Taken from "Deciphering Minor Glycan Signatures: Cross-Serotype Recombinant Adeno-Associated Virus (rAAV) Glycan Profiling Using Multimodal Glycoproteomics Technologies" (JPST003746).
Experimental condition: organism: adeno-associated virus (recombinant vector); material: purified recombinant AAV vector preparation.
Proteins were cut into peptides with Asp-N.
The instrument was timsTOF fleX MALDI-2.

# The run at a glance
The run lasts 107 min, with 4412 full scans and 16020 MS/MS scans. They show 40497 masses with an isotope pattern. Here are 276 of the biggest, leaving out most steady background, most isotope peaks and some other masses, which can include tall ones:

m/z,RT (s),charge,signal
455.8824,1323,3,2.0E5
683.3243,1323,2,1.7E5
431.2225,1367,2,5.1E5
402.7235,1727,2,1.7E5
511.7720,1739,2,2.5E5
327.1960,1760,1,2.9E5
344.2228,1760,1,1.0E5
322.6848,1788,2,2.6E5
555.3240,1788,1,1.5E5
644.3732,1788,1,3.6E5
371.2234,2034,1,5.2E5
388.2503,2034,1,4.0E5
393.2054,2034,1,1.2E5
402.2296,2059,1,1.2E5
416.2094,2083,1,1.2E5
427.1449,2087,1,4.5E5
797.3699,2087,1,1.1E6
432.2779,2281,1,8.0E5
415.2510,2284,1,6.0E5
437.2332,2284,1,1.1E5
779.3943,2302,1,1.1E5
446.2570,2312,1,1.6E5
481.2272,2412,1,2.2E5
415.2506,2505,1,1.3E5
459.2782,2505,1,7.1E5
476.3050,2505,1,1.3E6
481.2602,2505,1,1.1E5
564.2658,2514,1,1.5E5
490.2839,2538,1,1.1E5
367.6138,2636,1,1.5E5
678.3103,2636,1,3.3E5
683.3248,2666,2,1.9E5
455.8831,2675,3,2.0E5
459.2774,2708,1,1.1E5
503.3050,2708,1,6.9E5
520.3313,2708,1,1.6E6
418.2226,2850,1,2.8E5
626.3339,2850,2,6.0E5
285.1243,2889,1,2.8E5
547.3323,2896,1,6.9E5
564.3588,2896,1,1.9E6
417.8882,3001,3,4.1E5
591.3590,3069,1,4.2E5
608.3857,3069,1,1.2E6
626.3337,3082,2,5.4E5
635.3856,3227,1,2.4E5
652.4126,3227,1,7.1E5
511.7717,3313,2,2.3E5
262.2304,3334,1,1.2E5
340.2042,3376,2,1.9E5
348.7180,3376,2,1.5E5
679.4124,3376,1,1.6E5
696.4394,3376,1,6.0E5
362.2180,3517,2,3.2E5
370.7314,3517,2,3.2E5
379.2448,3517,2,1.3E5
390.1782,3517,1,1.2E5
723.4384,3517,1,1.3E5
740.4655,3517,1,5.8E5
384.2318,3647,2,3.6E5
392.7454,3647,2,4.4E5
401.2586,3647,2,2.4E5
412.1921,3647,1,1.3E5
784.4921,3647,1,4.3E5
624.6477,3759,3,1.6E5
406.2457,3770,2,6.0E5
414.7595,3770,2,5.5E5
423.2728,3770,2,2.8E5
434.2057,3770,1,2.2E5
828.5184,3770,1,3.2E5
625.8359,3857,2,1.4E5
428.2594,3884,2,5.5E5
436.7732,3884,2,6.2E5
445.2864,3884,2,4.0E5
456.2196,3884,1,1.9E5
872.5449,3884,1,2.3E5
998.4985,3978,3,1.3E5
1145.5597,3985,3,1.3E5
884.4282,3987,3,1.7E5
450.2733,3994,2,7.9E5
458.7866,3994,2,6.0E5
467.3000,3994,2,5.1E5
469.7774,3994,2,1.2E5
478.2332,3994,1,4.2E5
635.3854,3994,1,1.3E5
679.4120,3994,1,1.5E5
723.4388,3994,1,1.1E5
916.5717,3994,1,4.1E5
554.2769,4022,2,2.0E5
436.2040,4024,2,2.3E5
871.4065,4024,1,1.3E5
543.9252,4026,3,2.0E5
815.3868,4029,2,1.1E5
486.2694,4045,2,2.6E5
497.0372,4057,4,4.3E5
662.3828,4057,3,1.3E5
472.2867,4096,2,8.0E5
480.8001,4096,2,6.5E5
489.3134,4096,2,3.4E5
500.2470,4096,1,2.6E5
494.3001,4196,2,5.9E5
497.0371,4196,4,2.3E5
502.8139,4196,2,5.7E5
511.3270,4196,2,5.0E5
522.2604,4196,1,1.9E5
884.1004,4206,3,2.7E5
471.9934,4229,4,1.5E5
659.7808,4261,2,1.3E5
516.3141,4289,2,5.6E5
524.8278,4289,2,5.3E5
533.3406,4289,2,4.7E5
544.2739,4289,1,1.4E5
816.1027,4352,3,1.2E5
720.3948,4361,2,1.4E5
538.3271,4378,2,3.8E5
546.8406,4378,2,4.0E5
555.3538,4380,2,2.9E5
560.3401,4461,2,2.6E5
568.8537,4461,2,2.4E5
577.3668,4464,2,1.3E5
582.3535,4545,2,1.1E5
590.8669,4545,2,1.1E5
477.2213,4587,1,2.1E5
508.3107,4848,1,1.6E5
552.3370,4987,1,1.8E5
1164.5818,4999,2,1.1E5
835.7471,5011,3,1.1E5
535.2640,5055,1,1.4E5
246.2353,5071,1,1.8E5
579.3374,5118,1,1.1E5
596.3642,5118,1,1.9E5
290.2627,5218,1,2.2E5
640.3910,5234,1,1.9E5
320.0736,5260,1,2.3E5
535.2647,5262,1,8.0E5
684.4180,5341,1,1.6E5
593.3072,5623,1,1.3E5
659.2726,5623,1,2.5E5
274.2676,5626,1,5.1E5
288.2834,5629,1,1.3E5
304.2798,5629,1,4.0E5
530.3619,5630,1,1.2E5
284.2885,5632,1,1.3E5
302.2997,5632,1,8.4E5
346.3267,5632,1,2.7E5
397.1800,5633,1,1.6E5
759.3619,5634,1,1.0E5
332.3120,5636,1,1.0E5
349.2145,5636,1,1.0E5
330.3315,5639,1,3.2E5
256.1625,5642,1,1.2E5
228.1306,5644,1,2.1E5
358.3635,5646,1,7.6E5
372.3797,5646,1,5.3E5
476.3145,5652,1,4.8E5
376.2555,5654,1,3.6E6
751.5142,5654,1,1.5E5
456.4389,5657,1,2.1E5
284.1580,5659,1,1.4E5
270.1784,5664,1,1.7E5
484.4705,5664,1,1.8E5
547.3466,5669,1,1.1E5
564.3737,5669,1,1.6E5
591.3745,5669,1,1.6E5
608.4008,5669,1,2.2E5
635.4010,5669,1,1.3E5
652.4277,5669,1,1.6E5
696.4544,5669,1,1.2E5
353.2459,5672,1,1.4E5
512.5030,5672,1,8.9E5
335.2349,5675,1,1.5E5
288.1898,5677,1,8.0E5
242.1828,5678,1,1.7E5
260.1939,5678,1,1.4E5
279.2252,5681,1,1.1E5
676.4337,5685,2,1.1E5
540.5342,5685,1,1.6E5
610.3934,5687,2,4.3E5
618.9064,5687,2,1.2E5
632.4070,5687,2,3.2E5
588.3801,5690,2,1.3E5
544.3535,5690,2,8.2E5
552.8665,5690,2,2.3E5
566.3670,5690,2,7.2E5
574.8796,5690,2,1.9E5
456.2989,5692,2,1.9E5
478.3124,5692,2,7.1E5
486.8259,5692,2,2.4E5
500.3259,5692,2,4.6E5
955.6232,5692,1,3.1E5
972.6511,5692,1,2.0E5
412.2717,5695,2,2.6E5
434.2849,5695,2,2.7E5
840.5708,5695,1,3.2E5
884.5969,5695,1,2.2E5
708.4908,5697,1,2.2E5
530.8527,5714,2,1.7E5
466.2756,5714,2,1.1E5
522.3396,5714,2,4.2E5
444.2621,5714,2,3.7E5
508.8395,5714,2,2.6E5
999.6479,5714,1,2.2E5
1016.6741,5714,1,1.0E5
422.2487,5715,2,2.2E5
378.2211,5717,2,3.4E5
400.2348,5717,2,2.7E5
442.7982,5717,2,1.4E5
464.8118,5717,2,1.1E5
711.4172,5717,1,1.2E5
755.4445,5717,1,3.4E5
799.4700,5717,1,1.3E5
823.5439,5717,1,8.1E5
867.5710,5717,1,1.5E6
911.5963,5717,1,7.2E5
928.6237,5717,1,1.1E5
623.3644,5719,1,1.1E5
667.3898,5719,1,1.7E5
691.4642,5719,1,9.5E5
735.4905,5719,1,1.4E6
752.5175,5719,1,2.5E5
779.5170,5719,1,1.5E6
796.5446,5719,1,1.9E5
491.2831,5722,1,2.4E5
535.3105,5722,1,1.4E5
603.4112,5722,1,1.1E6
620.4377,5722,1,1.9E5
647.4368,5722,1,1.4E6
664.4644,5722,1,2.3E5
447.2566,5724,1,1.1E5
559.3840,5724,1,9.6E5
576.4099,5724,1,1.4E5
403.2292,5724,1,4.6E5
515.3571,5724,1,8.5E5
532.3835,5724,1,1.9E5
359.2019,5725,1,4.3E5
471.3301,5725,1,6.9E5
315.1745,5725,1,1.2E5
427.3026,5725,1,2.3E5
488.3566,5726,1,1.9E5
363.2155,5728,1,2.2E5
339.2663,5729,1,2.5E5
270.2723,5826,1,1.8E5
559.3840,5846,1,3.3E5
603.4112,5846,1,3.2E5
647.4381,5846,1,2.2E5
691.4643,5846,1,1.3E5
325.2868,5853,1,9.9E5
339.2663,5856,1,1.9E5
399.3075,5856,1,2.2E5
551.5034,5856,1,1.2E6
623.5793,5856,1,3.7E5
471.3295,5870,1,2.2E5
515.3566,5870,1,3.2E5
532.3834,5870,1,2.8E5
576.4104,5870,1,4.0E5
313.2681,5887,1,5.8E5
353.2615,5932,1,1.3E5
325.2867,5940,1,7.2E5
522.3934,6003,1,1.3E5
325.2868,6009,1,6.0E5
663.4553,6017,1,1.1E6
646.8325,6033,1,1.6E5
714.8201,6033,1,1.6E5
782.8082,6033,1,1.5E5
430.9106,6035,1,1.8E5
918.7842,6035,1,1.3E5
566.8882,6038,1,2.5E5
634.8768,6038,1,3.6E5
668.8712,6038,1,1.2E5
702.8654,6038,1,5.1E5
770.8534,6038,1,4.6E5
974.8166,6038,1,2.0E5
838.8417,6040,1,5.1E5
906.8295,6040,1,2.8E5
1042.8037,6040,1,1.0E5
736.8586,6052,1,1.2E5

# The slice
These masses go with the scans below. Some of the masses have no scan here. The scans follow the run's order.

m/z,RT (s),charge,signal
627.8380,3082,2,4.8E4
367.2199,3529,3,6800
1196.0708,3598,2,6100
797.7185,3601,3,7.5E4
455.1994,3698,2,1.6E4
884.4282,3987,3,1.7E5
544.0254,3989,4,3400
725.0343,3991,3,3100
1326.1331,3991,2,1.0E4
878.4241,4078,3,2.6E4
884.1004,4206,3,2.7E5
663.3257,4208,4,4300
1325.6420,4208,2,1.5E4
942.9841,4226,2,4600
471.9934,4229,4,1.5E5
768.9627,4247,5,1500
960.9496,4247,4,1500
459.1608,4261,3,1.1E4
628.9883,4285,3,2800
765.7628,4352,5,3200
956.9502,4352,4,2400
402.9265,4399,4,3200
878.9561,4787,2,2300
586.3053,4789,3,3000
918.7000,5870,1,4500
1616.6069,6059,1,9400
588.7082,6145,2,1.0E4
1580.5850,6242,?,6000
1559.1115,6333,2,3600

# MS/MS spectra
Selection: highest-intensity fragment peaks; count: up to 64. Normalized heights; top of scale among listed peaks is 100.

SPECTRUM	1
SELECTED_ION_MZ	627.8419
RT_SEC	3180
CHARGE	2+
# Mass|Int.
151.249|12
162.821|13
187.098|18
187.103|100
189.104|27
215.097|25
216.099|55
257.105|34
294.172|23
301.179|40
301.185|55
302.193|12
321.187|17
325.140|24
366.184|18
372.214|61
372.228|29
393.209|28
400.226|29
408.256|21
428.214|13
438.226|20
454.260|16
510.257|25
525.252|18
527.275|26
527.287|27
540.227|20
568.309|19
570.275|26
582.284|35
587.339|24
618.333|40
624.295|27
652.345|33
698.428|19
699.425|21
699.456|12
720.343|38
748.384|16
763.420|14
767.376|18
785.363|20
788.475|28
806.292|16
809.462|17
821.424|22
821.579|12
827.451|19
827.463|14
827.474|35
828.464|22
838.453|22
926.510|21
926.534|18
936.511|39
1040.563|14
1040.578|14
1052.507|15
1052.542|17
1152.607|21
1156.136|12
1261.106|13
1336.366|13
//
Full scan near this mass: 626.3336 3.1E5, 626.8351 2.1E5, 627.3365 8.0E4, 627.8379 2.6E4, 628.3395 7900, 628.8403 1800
Fragment ions: 301.19: y3 +PGK; 372.23: y4 +A; 698.43: y7 +INV; 827.46: y8 +E; 926.53: y9 +V; 1040.58: y10 +N; 428.21: b4; 454.26: y5-NH3; 568.31: y6-NH3; 809.46: y8-H2O; 540.23: b5-NH3
Possible identities:
* DVNVEINVAPGK: 0.90

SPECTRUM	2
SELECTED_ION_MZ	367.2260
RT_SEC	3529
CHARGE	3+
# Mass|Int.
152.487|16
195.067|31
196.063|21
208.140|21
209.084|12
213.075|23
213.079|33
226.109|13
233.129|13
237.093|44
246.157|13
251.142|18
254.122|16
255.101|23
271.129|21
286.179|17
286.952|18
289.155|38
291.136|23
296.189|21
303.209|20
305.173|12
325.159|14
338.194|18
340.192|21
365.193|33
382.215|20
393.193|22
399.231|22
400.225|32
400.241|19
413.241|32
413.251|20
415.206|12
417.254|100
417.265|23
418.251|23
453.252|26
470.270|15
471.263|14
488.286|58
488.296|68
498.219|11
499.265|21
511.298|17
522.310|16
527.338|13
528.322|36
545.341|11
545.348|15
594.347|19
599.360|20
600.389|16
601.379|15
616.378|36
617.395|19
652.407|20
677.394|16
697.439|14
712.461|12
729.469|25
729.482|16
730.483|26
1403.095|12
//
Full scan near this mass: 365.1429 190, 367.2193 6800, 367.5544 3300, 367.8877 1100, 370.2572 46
Fragment ions: 303.21: y2 +RK; 417.25: y3 +N; 545.35: y4 +K; 616.38: y5 +A; 729.47: y6 +I; 399.23: b7(2+); 400.23: y3-NH3; 527.34: y4-H2O; 528.32: y4-NH3; 599.36: y5-NH3
Possible identities:
* EQLIAKNRK: 0.99

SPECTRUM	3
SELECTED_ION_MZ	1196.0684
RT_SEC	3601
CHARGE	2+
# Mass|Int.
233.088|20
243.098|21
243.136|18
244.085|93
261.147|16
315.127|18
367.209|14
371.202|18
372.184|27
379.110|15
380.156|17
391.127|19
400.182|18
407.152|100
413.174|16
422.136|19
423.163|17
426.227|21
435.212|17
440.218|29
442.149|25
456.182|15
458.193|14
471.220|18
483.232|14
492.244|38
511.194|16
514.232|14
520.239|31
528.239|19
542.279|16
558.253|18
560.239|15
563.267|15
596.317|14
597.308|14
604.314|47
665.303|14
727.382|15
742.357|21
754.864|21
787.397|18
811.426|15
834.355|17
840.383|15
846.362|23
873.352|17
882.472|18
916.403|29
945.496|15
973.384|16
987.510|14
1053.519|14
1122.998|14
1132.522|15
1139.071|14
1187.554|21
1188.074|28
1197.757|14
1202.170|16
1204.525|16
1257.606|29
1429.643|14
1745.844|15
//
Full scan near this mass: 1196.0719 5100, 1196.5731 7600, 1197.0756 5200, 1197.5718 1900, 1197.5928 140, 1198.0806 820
Fragment ions: 604.31: y6; 407.15: b3 +DQY; 520.24: b4 +L; 846.36: b6 +YY; 1123.00: b19(2+); 371.20: y3-H2O; 372.18: y3-NH3; 916.40: y9-NH3; 665.30: b5-H2O; 492.24: a4; 1187.55: parent-NH3(2+); 440.22: YLY internal; 458.19: QNQS internal
Possible identities:
* DQYLYYLNRTQNQSGSAQNK: 0.90

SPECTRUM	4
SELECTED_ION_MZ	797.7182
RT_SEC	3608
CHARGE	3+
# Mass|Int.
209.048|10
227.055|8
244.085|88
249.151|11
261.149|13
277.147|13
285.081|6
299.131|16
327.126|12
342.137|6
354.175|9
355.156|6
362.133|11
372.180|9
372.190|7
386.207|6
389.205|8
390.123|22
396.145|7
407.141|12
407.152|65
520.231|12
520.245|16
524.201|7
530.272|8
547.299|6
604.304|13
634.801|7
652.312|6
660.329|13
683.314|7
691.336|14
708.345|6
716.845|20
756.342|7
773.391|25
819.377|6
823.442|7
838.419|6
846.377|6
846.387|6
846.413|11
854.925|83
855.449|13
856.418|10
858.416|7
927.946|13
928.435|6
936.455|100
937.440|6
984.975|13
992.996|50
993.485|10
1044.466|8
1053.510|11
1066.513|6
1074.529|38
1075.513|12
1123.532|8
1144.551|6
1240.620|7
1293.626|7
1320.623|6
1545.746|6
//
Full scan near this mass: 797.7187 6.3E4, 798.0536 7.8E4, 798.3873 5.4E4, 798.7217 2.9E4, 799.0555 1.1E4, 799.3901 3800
The same neutral mass as scan 3, at another charge and at about the same time. The peaks in common include that scan's b3, b4, b6 and y6.
Fragment ions: 604.30: y6; 691.34: y7 +S; 716.85: y13(2+); 773.39: y14(2+) +L; 854.93: y15(2+) +Y; 936.46: y16(2+) +Y; 993.00: y17(2+) +L; 1074.53: y18(2+) +Y; 407.15: b3 +DQY; 520.25: b4 +L; 683.31: b5 +Y; 846.38: b6 +Y; 372.19: y3-NH3; 1044.47: y10-NH3; 1144.55: y11-H2O; 708.35: y13-NH3(2+); 846.41: y15-NH3(2+); 927.95: y16-NH3(2+); 390.12: b3-NH3; 547.30: YLNR internal
Possible identities:
* DQYLYYLNRTQNQSGSAQNK: 0.90

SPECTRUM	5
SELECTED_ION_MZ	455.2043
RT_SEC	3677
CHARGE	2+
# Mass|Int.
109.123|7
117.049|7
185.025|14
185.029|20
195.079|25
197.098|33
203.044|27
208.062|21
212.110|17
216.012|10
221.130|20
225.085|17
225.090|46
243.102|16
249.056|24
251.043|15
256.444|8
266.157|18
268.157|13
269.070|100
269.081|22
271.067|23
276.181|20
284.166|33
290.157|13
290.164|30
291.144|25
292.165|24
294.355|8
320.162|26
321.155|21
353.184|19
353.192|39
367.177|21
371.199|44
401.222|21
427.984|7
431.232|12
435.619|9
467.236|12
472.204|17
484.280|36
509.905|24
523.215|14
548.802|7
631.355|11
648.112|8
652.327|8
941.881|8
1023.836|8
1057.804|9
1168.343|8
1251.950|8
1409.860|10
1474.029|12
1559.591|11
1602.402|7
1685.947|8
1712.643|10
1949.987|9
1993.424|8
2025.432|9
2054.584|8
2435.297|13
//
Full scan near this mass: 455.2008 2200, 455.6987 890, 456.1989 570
Fragment ions: 284.17: y2 +HK; 371.20: y3 +S; 484.28: y4 +L; 631.36: y5 +F; 353.19: y3-H2O
Possible identities:
* EC[+45.9877]FLSHK: 0.55
* other: 0.45

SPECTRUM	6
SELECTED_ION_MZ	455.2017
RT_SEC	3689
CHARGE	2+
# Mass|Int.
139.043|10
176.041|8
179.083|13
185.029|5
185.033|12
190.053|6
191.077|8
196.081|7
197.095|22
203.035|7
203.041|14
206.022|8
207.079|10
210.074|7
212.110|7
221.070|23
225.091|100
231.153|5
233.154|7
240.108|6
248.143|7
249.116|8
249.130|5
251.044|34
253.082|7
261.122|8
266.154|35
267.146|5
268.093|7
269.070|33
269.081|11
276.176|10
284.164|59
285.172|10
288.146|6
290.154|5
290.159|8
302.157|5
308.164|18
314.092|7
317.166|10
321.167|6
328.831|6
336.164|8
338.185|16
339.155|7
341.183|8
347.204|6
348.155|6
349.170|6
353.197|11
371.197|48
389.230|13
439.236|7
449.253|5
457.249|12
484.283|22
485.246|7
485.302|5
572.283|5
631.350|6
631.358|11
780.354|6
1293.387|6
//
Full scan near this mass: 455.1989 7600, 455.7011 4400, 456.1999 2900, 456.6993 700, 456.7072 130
Fragment ions: 371.20: y3 +SHK; 484.28: y4 +L; 631.36: y5 +F; 780.35: y6 +C[+45.9877]; 267.15: y2-NH3; 353.20: y3-H2O
Possible identities:
* EC[+45.9877]FLSHK: 0.80
* other: 0.20

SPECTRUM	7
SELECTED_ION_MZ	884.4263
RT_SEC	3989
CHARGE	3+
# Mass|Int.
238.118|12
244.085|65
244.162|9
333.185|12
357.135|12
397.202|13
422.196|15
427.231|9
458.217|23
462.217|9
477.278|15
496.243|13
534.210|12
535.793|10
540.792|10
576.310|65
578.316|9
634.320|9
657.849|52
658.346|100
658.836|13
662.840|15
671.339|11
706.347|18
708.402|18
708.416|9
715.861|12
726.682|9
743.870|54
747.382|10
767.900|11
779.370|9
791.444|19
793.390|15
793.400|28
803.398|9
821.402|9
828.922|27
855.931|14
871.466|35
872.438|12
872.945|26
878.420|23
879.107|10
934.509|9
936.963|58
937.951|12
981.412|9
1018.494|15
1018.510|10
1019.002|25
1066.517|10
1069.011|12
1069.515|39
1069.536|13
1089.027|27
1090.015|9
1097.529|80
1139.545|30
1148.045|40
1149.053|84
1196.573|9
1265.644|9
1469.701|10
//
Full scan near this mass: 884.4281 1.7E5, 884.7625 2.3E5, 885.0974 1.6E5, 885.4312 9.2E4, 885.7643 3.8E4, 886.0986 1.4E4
Fragment ions: 496.24: y4; 708.40: y6 +VL; 871.47: y7 +Y; 657.85: y11(2+); 743.87: y13(2+) +GN[Deamidated]; 793.40: y14(2+) +V; 828.92: y15(2+) +A; 872.44: y16(2+) +S; 936.96: y17(2+) +E; 1018.49: y18(2+) +Y; 1069.01: y19(2+) +T; 1097.53: y20(2+) +G; 1148.05: y21(2+) +T; 803.40: y22(3+) +L; 458.22: b5; 779.37: b8 +GTY; 427.23: y7-H2O(2+); 706.35: y12-H2O(2+); 1469.70: y13-NH3; 1089.03: y20-NH3(2+); 1139.55: y21-NH3(2+); 1069.52: b21-H2O(2+); 1149.05: b23-NH3(2+); 878.42: parent-H2O(3+); 1019.00: y18(2+) M+1
Possible identities:
* DGALTGTYESAVGN[Deamidated]AESRYVLTGRY: 0.95

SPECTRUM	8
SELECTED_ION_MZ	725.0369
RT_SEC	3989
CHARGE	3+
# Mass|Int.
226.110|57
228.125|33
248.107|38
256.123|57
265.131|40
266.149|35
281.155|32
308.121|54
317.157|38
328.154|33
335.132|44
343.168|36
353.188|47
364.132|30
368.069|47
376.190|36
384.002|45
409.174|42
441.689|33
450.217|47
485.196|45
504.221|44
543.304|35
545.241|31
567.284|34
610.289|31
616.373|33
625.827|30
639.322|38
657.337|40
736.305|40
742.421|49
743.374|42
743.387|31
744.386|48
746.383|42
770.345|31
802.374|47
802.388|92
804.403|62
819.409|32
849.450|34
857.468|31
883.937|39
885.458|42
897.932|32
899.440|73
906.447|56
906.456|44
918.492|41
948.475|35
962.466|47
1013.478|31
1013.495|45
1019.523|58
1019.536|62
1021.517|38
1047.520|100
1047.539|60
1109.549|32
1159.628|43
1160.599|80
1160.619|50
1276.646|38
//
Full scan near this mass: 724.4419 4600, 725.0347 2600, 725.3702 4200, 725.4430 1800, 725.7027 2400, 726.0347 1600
Fragment ions: 802.39: y8; 899.44: y9 +P; 450.22: y9(2+); 1013.48: y10 +N; 948.48: y18(2+); 1047.52: b9; 1160.60: b10 +I; 353.19: y3-H2O; 1109.55: y11-NH3; 545.24: b5-NH3; 1019.52: a9; 343.17: GRE internal
Possible identities:
* YNLNGRESIINPGTAMASHK: 0.90

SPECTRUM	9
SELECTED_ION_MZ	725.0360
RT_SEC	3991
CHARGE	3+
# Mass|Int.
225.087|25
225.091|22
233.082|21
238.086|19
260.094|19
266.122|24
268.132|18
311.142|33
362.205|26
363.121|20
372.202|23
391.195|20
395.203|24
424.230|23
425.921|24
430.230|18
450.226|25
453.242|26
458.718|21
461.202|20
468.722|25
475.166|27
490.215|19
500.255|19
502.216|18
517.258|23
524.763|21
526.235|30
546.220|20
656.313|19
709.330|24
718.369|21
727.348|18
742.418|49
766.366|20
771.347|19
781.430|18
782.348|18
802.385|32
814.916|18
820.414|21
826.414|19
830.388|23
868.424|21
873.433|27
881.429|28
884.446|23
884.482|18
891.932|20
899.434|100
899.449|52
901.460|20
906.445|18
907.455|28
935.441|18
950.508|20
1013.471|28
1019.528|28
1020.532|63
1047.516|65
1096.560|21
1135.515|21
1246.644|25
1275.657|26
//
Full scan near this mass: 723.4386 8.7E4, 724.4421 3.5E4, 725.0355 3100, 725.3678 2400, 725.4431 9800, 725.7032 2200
Same precursor as scan 8 and at about the same time. Shared peaks include scan 8's b9, y8, y9, y9(2+) and y10.
Fragment ions: 802.39: y8; 899.43: y9 +P; 450.23: y9(2+); 1013.47: y10 +N; 891.93: y17(2+); 391.20: b3 +YNL; 718.37: b6 +NGR; 1047.52: b9 +ESI; 424.23: y4-H2O; 727.35: y7-H2O; 881.43: y9-H2O; 826.41: y16-NH3(2+); 830.39: b7-NH3; 458.72: b8-H2O(2+)
Possible identities:
* YNLNGRESIINPGTAMASHK: 0.90

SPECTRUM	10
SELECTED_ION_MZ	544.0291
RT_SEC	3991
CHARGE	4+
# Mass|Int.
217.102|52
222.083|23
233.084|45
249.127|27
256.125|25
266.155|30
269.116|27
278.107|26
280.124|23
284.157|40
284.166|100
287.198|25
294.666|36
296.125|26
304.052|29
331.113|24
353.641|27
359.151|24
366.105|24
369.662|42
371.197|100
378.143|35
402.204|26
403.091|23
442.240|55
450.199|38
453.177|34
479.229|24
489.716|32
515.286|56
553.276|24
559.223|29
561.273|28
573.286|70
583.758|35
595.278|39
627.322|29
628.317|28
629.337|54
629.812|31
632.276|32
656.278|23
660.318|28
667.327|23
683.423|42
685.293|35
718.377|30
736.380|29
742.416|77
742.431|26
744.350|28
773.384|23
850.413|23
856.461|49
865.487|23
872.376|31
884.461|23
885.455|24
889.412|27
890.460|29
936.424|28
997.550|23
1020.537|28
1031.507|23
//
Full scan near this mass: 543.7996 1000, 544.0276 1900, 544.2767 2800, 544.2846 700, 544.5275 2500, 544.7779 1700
Fragment ions: 284.17: y2 +HK; 371.20: y3 +S; 442.24: y4 +A; 573.29: y5 +M; 249.13: y7(3+) +TA; 718.38: b6
Possible identities:
* YNLNGRESIINPGTAMASHK: 0.75
* other: 0.25

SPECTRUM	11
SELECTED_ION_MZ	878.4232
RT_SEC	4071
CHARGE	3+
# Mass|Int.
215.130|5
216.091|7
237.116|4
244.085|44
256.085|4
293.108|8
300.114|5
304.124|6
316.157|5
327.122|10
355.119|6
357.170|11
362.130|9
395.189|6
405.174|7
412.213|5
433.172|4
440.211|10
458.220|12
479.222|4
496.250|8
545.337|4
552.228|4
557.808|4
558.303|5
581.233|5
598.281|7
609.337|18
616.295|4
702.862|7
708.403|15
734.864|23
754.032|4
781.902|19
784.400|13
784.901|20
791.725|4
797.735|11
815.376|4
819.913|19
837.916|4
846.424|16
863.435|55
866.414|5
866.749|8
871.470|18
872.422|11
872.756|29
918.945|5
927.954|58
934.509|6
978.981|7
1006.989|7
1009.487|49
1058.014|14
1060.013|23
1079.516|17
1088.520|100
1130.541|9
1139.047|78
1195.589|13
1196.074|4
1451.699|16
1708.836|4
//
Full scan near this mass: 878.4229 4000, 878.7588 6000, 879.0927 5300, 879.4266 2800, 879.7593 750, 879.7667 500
Relative to scan 7, the neutral mass is about 18.01 Da lighter. Recurring here: that scan's b5, y4, y6 and y7. Moved by the same mass, divided by the ion's charge: scan 7's y13(2+) to 734.86, y14(2+) to 784.40, y15(2+) to 819.91, y16(2+) to 863.44, y17(2+) to 927.95.
Fragment ions: 496.25: y4; 609.34: y5 +L; 708.40: y6 +V; 871.47: y7 +Y; 557.81: y9(2+) +SR; 734.86: y13(2+); 784.40: y14(2+) +V; 819.91: y15(2+) +A; 863.44: y16(2+) +S; 927.95: y17(2+) +E; 1009.49: y18(2+) +Y; 1060.01: y19(2+) +T; 1088.52: y20(2+) +G; 1139.05: y21(2+) +T; 1195.59: y22(2+) +L; 458.22: b5; 616.30: b7 +GT; 479.22: y4-NH3; 1451.70: y13-NH3; 1708.84: y16-NH3; 918.95: y17-H2O(2+); 1079.52: y20-H2O(2+); 1130.54: y21-NH3(2+); 440.21: b5-H2O; 598.28: b7-H2O; 872.42: parent-H2O(3+); 872.76: parent-NH3(3+); 784.90: y14(2+) M+1
Possible identities:
* DGALTGTYESAVGN[Ammonia-loss]AESRYVLTGRY: 0.70
* other: 0.30

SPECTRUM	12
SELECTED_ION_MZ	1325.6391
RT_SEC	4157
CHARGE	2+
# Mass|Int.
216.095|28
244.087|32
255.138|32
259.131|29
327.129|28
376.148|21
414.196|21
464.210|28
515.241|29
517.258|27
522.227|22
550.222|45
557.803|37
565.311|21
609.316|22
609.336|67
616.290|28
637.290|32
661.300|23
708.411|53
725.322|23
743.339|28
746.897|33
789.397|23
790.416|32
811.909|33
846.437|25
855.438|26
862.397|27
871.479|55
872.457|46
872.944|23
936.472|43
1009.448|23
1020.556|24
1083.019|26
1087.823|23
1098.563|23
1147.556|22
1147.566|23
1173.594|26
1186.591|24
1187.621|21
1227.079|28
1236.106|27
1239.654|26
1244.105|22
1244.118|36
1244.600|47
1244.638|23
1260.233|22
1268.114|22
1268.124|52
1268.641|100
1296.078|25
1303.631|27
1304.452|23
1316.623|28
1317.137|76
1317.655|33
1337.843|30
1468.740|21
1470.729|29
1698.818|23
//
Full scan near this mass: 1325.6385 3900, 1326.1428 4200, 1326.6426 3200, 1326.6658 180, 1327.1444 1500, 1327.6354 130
Against scan 7, the neutral mass is about 0.99 Da lighter. The peaks in common include that scan's y6 and y7. Shifted by that mass, divided by the ion's charge: that scan's y17(2+) to 936.47, y21(2+) to 1147.56.
Fragment ions: 609.34: y5; 708.41: y6 +V; 871.48: y7 +Y; 936.47: y17(2+); 1147.56: y21(2+); 1268.12: y24(2+) +GAL; 515.24: b6; 616.29: b7 +T; 1468.74: y13-NH3; 216.10: a3; 1316.62: parent-H2O(2+); 1317.14: parent-NH3(2+)
Possible identities:
* DGALTGTYESAVGNAESRYVLTGRY: 0.90

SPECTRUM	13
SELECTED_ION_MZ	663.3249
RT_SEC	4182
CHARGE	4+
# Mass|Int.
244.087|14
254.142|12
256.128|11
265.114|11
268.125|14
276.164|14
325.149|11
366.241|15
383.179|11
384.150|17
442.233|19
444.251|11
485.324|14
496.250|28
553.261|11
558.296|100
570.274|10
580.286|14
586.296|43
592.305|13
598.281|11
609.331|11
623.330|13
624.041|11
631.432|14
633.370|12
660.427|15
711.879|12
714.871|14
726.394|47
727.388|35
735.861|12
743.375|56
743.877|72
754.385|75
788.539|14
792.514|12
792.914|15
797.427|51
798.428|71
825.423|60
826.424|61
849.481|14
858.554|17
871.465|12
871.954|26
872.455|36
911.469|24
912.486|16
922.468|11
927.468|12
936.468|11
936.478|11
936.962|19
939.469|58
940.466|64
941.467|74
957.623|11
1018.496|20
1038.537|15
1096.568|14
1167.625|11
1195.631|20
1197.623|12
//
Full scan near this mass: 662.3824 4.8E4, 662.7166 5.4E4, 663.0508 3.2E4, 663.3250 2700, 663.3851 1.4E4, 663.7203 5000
The same neutral mass as scan 12, at another charge and at about the same time. Shared peaks include that scan's y5, y7 and y17(2+).
Fragment ions: 496.25: y4; 609.33: y5 +L; 871.47: y7 +YV; 714.87: y12(2+); 743.38: y13(2+) +G; 792.91: y14(2+) +V; 871.95: y16(2+) +SA; 936.47: y17(2+) +E; 592.31: y5-NH3; 927.47: y17-H2O(2+); 598.28: b7-H2O; 743.88: y13(2+) M+1; 872.46: y16(2+) M+1; 936.96: y17(2+) M+1
Possible identities:
* DGALTGTYESAVGNAESRYVLTGRY: 0.90
Likely interfering peptide: DAVRGSPAANVGVKVFKKAA (3+), giving 586.30: b6; 754.39: b8; 825.42: b9; 939.47: b10; 1038.54: b11

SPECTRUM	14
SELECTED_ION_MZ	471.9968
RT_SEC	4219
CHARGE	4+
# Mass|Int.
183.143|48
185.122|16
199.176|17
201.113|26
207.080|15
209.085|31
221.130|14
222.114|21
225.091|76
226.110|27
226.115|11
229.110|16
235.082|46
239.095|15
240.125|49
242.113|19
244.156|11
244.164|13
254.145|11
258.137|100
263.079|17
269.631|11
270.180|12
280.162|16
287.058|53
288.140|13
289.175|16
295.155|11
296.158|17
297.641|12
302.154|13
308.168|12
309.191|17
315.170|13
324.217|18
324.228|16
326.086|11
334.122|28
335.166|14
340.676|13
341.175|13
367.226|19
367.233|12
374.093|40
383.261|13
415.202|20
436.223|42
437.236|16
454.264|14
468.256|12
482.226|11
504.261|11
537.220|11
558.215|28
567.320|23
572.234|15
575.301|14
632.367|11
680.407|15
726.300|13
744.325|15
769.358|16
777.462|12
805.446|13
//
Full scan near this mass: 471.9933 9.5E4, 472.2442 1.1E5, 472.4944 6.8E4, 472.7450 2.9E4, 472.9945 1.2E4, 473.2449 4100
Fragment ions: none made
Possible identities: no peptide assigned

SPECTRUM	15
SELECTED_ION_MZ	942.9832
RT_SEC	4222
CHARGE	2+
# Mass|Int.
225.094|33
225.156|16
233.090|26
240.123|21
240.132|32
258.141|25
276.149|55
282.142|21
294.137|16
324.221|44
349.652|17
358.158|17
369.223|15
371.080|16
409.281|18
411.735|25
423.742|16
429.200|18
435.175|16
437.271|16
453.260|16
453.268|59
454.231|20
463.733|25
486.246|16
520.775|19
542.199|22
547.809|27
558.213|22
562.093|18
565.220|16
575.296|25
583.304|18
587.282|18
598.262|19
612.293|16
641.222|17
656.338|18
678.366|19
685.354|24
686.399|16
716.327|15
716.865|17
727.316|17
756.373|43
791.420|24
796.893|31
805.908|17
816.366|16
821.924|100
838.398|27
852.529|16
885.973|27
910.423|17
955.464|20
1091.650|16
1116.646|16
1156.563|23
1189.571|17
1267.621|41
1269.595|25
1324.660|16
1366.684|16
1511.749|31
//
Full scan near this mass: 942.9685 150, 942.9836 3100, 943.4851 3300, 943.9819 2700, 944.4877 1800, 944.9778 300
Fragment ions: 575.30: y5; 1189.57: y10; 258.14: y2-H2O; 796.89: b14-NH3(2+)
Possible identities:
* DKPLLEKSHC[+45.9877]IAEVEK: 0.60
* other: 0.40

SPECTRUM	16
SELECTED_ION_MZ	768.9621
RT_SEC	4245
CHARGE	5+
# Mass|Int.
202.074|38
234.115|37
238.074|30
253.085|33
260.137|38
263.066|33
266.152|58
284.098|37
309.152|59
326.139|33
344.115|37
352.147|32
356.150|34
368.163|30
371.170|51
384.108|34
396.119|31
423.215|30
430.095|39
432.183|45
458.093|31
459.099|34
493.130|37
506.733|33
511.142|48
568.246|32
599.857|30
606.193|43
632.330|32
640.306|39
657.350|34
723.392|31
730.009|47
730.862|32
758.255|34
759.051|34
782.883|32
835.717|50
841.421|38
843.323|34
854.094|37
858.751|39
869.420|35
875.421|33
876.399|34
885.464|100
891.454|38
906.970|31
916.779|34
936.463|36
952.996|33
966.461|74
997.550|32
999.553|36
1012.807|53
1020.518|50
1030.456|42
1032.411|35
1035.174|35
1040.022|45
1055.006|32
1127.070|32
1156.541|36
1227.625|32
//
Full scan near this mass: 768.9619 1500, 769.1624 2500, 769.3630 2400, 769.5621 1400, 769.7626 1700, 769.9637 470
Fragment ions: 876.40: y8; 1030.46: y10 +PG; 916.78: y26(3+); 344.12: b3 +DNN; 640.31: y6-CH4SO; 966.46: y10-CH4SO; 506.73: y10-H2O(2+)
Possible identities:
* DNNNSNFTWTGASKYNLNGRESIINPGTAM[Oxidation]ASHKD: 0.55
* other: 0.45

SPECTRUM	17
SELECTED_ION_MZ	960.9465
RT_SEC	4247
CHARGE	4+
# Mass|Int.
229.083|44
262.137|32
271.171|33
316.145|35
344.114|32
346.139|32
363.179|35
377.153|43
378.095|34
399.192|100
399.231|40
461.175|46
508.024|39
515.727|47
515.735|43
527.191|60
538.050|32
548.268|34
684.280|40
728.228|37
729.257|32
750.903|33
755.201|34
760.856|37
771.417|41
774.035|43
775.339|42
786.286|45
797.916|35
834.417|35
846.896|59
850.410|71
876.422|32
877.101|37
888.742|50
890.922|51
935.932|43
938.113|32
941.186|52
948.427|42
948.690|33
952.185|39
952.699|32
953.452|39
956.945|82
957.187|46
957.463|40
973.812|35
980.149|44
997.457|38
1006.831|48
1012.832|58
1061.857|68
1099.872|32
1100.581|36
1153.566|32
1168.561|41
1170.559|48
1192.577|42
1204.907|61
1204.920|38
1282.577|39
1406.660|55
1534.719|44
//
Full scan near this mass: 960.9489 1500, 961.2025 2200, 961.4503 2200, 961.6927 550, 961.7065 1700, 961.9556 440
Fragment ions: 262.14: y2 +KD; 399.19: y3 +H; 775.34: y7; 515.74: y10(2+) +PGT; 957.46: y18(2+); 344.11: b3 +DNN; 527.19: b5-H2O
Possible identities:
* DNNNSNFTWTGASKYNLNGRESIINPGTAM[Oxidation]ASHKD: 0.55
* other: 0.45

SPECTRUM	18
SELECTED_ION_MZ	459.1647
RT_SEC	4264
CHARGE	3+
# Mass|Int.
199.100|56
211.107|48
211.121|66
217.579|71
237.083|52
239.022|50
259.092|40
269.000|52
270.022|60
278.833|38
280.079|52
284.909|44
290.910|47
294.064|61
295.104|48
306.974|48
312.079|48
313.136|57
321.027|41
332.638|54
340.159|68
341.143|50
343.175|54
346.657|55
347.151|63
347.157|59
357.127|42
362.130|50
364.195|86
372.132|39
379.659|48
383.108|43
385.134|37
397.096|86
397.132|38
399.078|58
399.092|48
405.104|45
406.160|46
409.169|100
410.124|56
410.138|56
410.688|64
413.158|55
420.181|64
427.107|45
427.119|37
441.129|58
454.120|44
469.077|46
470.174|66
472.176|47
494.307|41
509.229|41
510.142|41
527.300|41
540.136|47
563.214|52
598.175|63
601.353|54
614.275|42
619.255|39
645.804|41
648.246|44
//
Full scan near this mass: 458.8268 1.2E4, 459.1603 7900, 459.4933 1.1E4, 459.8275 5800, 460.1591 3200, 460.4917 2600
Fragment ions: none made
Possible identities: no confident match

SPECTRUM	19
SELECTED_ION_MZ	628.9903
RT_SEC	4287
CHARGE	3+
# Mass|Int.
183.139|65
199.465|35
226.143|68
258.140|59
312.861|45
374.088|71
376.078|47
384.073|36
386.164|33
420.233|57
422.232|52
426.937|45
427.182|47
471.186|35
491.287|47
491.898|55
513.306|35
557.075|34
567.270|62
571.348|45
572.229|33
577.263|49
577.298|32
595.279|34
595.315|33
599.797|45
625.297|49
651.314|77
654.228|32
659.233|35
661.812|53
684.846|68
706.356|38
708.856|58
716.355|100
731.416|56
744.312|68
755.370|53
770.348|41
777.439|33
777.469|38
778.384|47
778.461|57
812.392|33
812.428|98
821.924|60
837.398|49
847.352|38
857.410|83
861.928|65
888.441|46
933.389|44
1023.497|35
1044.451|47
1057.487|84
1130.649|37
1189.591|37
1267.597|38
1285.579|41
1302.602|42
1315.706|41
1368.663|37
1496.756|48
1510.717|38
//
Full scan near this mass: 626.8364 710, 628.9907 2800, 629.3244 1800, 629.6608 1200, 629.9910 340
Fragment ions: 837.40: y7; 1189.59: y10 +KSH; 595.28: y10(2+); 716.36: y12(2+) +LE; 1510.72: b13; 258.14: y2-H2O; 1044.45: y9-NH3; 812.43: y14-H2O(2+)
Possible identities:
* DKPLLEKSHC[+45.9877]IAEVEK: 0.90

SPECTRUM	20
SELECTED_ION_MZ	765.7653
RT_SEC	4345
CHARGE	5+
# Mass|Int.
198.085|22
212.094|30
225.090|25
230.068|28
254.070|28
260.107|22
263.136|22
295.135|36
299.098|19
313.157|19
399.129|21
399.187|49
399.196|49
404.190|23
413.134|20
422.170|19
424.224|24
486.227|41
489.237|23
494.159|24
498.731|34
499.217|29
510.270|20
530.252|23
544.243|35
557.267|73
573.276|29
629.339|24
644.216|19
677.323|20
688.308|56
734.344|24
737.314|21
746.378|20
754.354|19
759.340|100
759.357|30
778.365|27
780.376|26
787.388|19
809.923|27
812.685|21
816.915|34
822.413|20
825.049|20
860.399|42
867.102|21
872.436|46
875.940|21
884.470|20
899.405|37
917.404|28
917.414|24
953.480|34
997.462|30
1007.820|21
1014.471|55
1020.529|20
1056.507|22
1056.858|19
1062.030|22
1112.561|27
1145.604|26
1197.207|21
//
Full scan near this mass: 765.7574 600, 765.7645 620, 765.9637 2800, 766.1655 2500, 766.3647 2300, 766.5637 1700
Fragment ions: 399.20: y3 +HKD; 486.23: y4 +S; 557.27: y5 +A; 688.31: y6 +M; 759.34: y7 +A; 860.40: y8 +T; 917.41: y9 +G; 1014.47: y10 +P; 899.41: y9-H2O; 498.73: y10-H2O(2+); 499.22: y10-NH3(2+)
Possible identities:
* DNNNSNFTWTGASKYNLNGRESIINPGTAMASHKD: 0.60
* other: 0.40

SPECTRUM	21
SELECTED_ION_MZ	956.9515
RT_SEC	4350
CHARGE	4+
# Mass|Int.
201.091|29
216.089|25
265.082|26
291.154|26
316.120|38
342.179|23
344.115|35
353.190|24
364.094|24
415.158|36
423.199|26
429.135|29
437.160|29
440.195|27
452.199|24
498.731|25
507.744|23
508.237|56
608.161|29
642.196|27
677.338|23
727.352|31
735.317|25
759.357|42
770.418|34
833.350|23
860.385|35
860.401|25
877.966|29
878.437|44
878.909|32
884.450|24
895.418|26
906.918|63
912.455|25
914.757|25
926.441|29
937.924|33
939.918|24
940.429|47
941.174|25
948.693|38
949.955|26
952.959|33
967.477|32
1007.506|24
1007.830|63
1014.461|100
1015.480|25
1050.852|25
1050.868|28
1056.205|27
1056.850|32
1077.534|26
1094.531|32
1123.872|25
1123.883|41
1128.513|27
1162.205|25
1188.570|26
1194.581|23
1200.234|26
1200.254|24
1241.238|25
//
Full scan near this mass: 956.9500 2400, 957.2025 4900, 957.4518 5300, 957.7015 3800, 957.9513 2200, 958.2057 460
Fragment ions: 759.36: y7; 860.40: y8 +T; 1014.46: y10 +PG; 507.74: y10(2+); 1128.51: y11 +N; 1056.21: y29(3+); 344.12: b3 +DNN; 1188.57: b33(3+); 498.73: y10-H2O(2+); 316.12: a3
Possible identities:
* DNNNSNFTWTGASKYNLNGRESIINPGTAMASHKD: 0.60
* other: 0.40

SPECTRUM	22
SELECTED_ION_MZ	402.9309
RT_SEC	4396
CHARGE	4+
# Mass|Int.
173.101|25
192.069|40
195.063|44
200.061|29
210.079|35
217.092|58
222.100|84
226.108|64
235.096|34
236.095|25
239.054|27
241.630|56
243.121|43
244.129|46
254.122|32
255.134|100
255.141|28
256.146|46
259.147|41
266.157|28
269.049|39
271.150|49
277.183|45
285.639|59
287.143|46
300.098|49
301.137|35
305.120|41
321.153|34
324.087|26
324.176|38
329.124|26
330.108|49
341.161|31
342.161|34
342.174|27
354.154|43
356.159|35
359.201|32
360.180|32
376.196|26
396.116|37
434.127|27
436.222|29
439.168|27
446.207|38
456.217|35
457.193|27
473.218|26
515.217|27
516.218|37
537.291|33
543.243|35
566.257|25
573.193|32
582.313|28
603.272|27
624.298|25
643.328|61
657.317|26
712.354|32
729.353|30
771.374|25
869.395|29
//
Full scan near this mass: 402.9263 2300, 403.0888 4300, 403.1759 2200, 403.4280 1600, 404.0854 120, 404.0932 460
Fragment ions: 359.20: y3 +SPR; 643.33: y5 +HF; 255.14: y2-NH3; 342.17: y3-NH3; 516.22: b4-NH3
Possible identities:
* DFNRFHC[+45.9877]HFSPR: 0.60
* other: 0.40

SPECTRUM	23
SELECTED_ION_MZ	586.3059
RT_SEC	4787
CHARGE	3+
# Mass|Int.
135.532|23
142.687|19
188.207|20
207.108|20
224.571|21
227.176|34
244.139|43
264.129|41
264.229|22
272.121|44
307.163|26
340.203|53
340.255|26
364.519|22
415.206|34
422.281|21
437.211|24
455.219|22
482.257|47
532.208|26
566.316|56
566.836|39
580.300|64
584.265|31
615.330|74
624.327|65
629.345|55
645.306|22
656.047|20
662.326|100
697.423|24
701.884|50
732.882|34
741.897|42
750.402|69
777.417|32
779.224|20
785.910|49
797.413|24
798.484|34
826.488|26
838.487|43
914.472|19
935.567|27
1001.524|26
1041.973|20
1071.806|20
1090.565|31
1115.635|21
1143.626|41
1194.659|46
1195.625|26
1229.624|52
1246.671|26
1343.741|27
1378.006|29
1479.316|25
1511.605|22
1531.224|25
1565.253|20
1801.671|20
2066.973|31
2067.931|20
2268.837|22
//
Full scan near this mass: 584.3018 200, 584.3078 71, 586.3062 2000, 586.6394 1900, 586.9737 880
Fragment ions: 662.33: y5; 566.32: y9(2+); 1246.67: y10 +D; 701.88: y12(2+) +GV; 750.40: y13(2+) +P; 785.91: y14(2+) +A; 532.21: y4-NH3; 645.31: y5-NH3; 914.47: y7-NH3; 1001.52: y8-NH3; 1229.62: y10-NH3; 615.33: y10-NH3(2+); 741.90: y13-NH3(2+); 777.42: y14-NH3(2+); 580.30: parent-H2O(3+); 272.12: GVD internal; 482.26: PGVDL internal
Possible identities:
* DAAPGVDLSRILNEMR: 0.90

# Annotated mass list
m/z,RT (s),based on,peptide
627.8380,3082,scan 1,DVNVEINVAPGK
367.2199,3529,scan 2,EQLIAKNRK
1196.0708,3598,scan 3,DQYLYYLNRTQNQSGSAQNK
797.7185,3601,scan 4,DQYLYYLNRTQNQSGSAQNK
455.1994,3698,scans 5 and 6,EC[+45.9877]FLSHK (uncertain)
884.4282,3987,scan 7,DGALTGTYESAVGN[Deamidated]AESRYVLTGRY
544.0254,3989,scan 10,YNLNGRESIINPGTAMASHK (uncertain)
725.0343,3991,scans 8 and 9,YNLNGRESIINPGTAMASHK
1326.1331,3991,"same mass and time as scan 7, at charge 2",DGALTGTYESAVGN[Deamidated]AESRYVLTGRY
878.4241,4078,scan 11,DGALTGTYESAVGN[Ammonia-loss]AESRYVLTGRY (uncertain)
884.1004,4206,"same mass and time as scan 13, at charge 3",DGALTGTYESAVGNAESRYVLTGRY
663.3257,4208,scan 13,DGALTGTYESAVGNAESRYVLTGRY
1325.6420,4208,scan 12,DGALTGTYESAVGNAESRYVLTGRY
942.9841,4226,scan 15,DKPLLEKSHC[+45.9877]IAEVEK (uncertain)
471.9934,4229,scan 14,unassigned
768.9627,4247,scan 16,DNNNSNFTWTGASKYNLNGRESIINPGTAM[Oxidation]ASHKD (uncertain)
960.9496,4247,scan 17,DNNNSNFTWTGASKYNLNGRESIINPGTAM[Oxidation]ASHKD (uncertain)
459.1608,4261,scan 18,unassigned
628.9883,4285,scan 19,DKPLLEKSHC[+45.9877]IAEVEK
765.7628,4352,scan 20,DNNNSNFTWTGASKYNLNGRESIINPGTAMASHKD (uncertain)
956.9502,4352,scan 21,DNNNSNFTWTGASKYNLNGRESIINPGTAMASHKD (uncertain)
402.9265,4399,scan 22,DFNRFHC[+45.9877]HFSPR (uncertain)
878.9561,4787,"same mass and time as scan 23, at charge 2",DAAPGVDLSRILNEMR
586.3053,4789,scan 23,DAAPGVDLSRILNEMR
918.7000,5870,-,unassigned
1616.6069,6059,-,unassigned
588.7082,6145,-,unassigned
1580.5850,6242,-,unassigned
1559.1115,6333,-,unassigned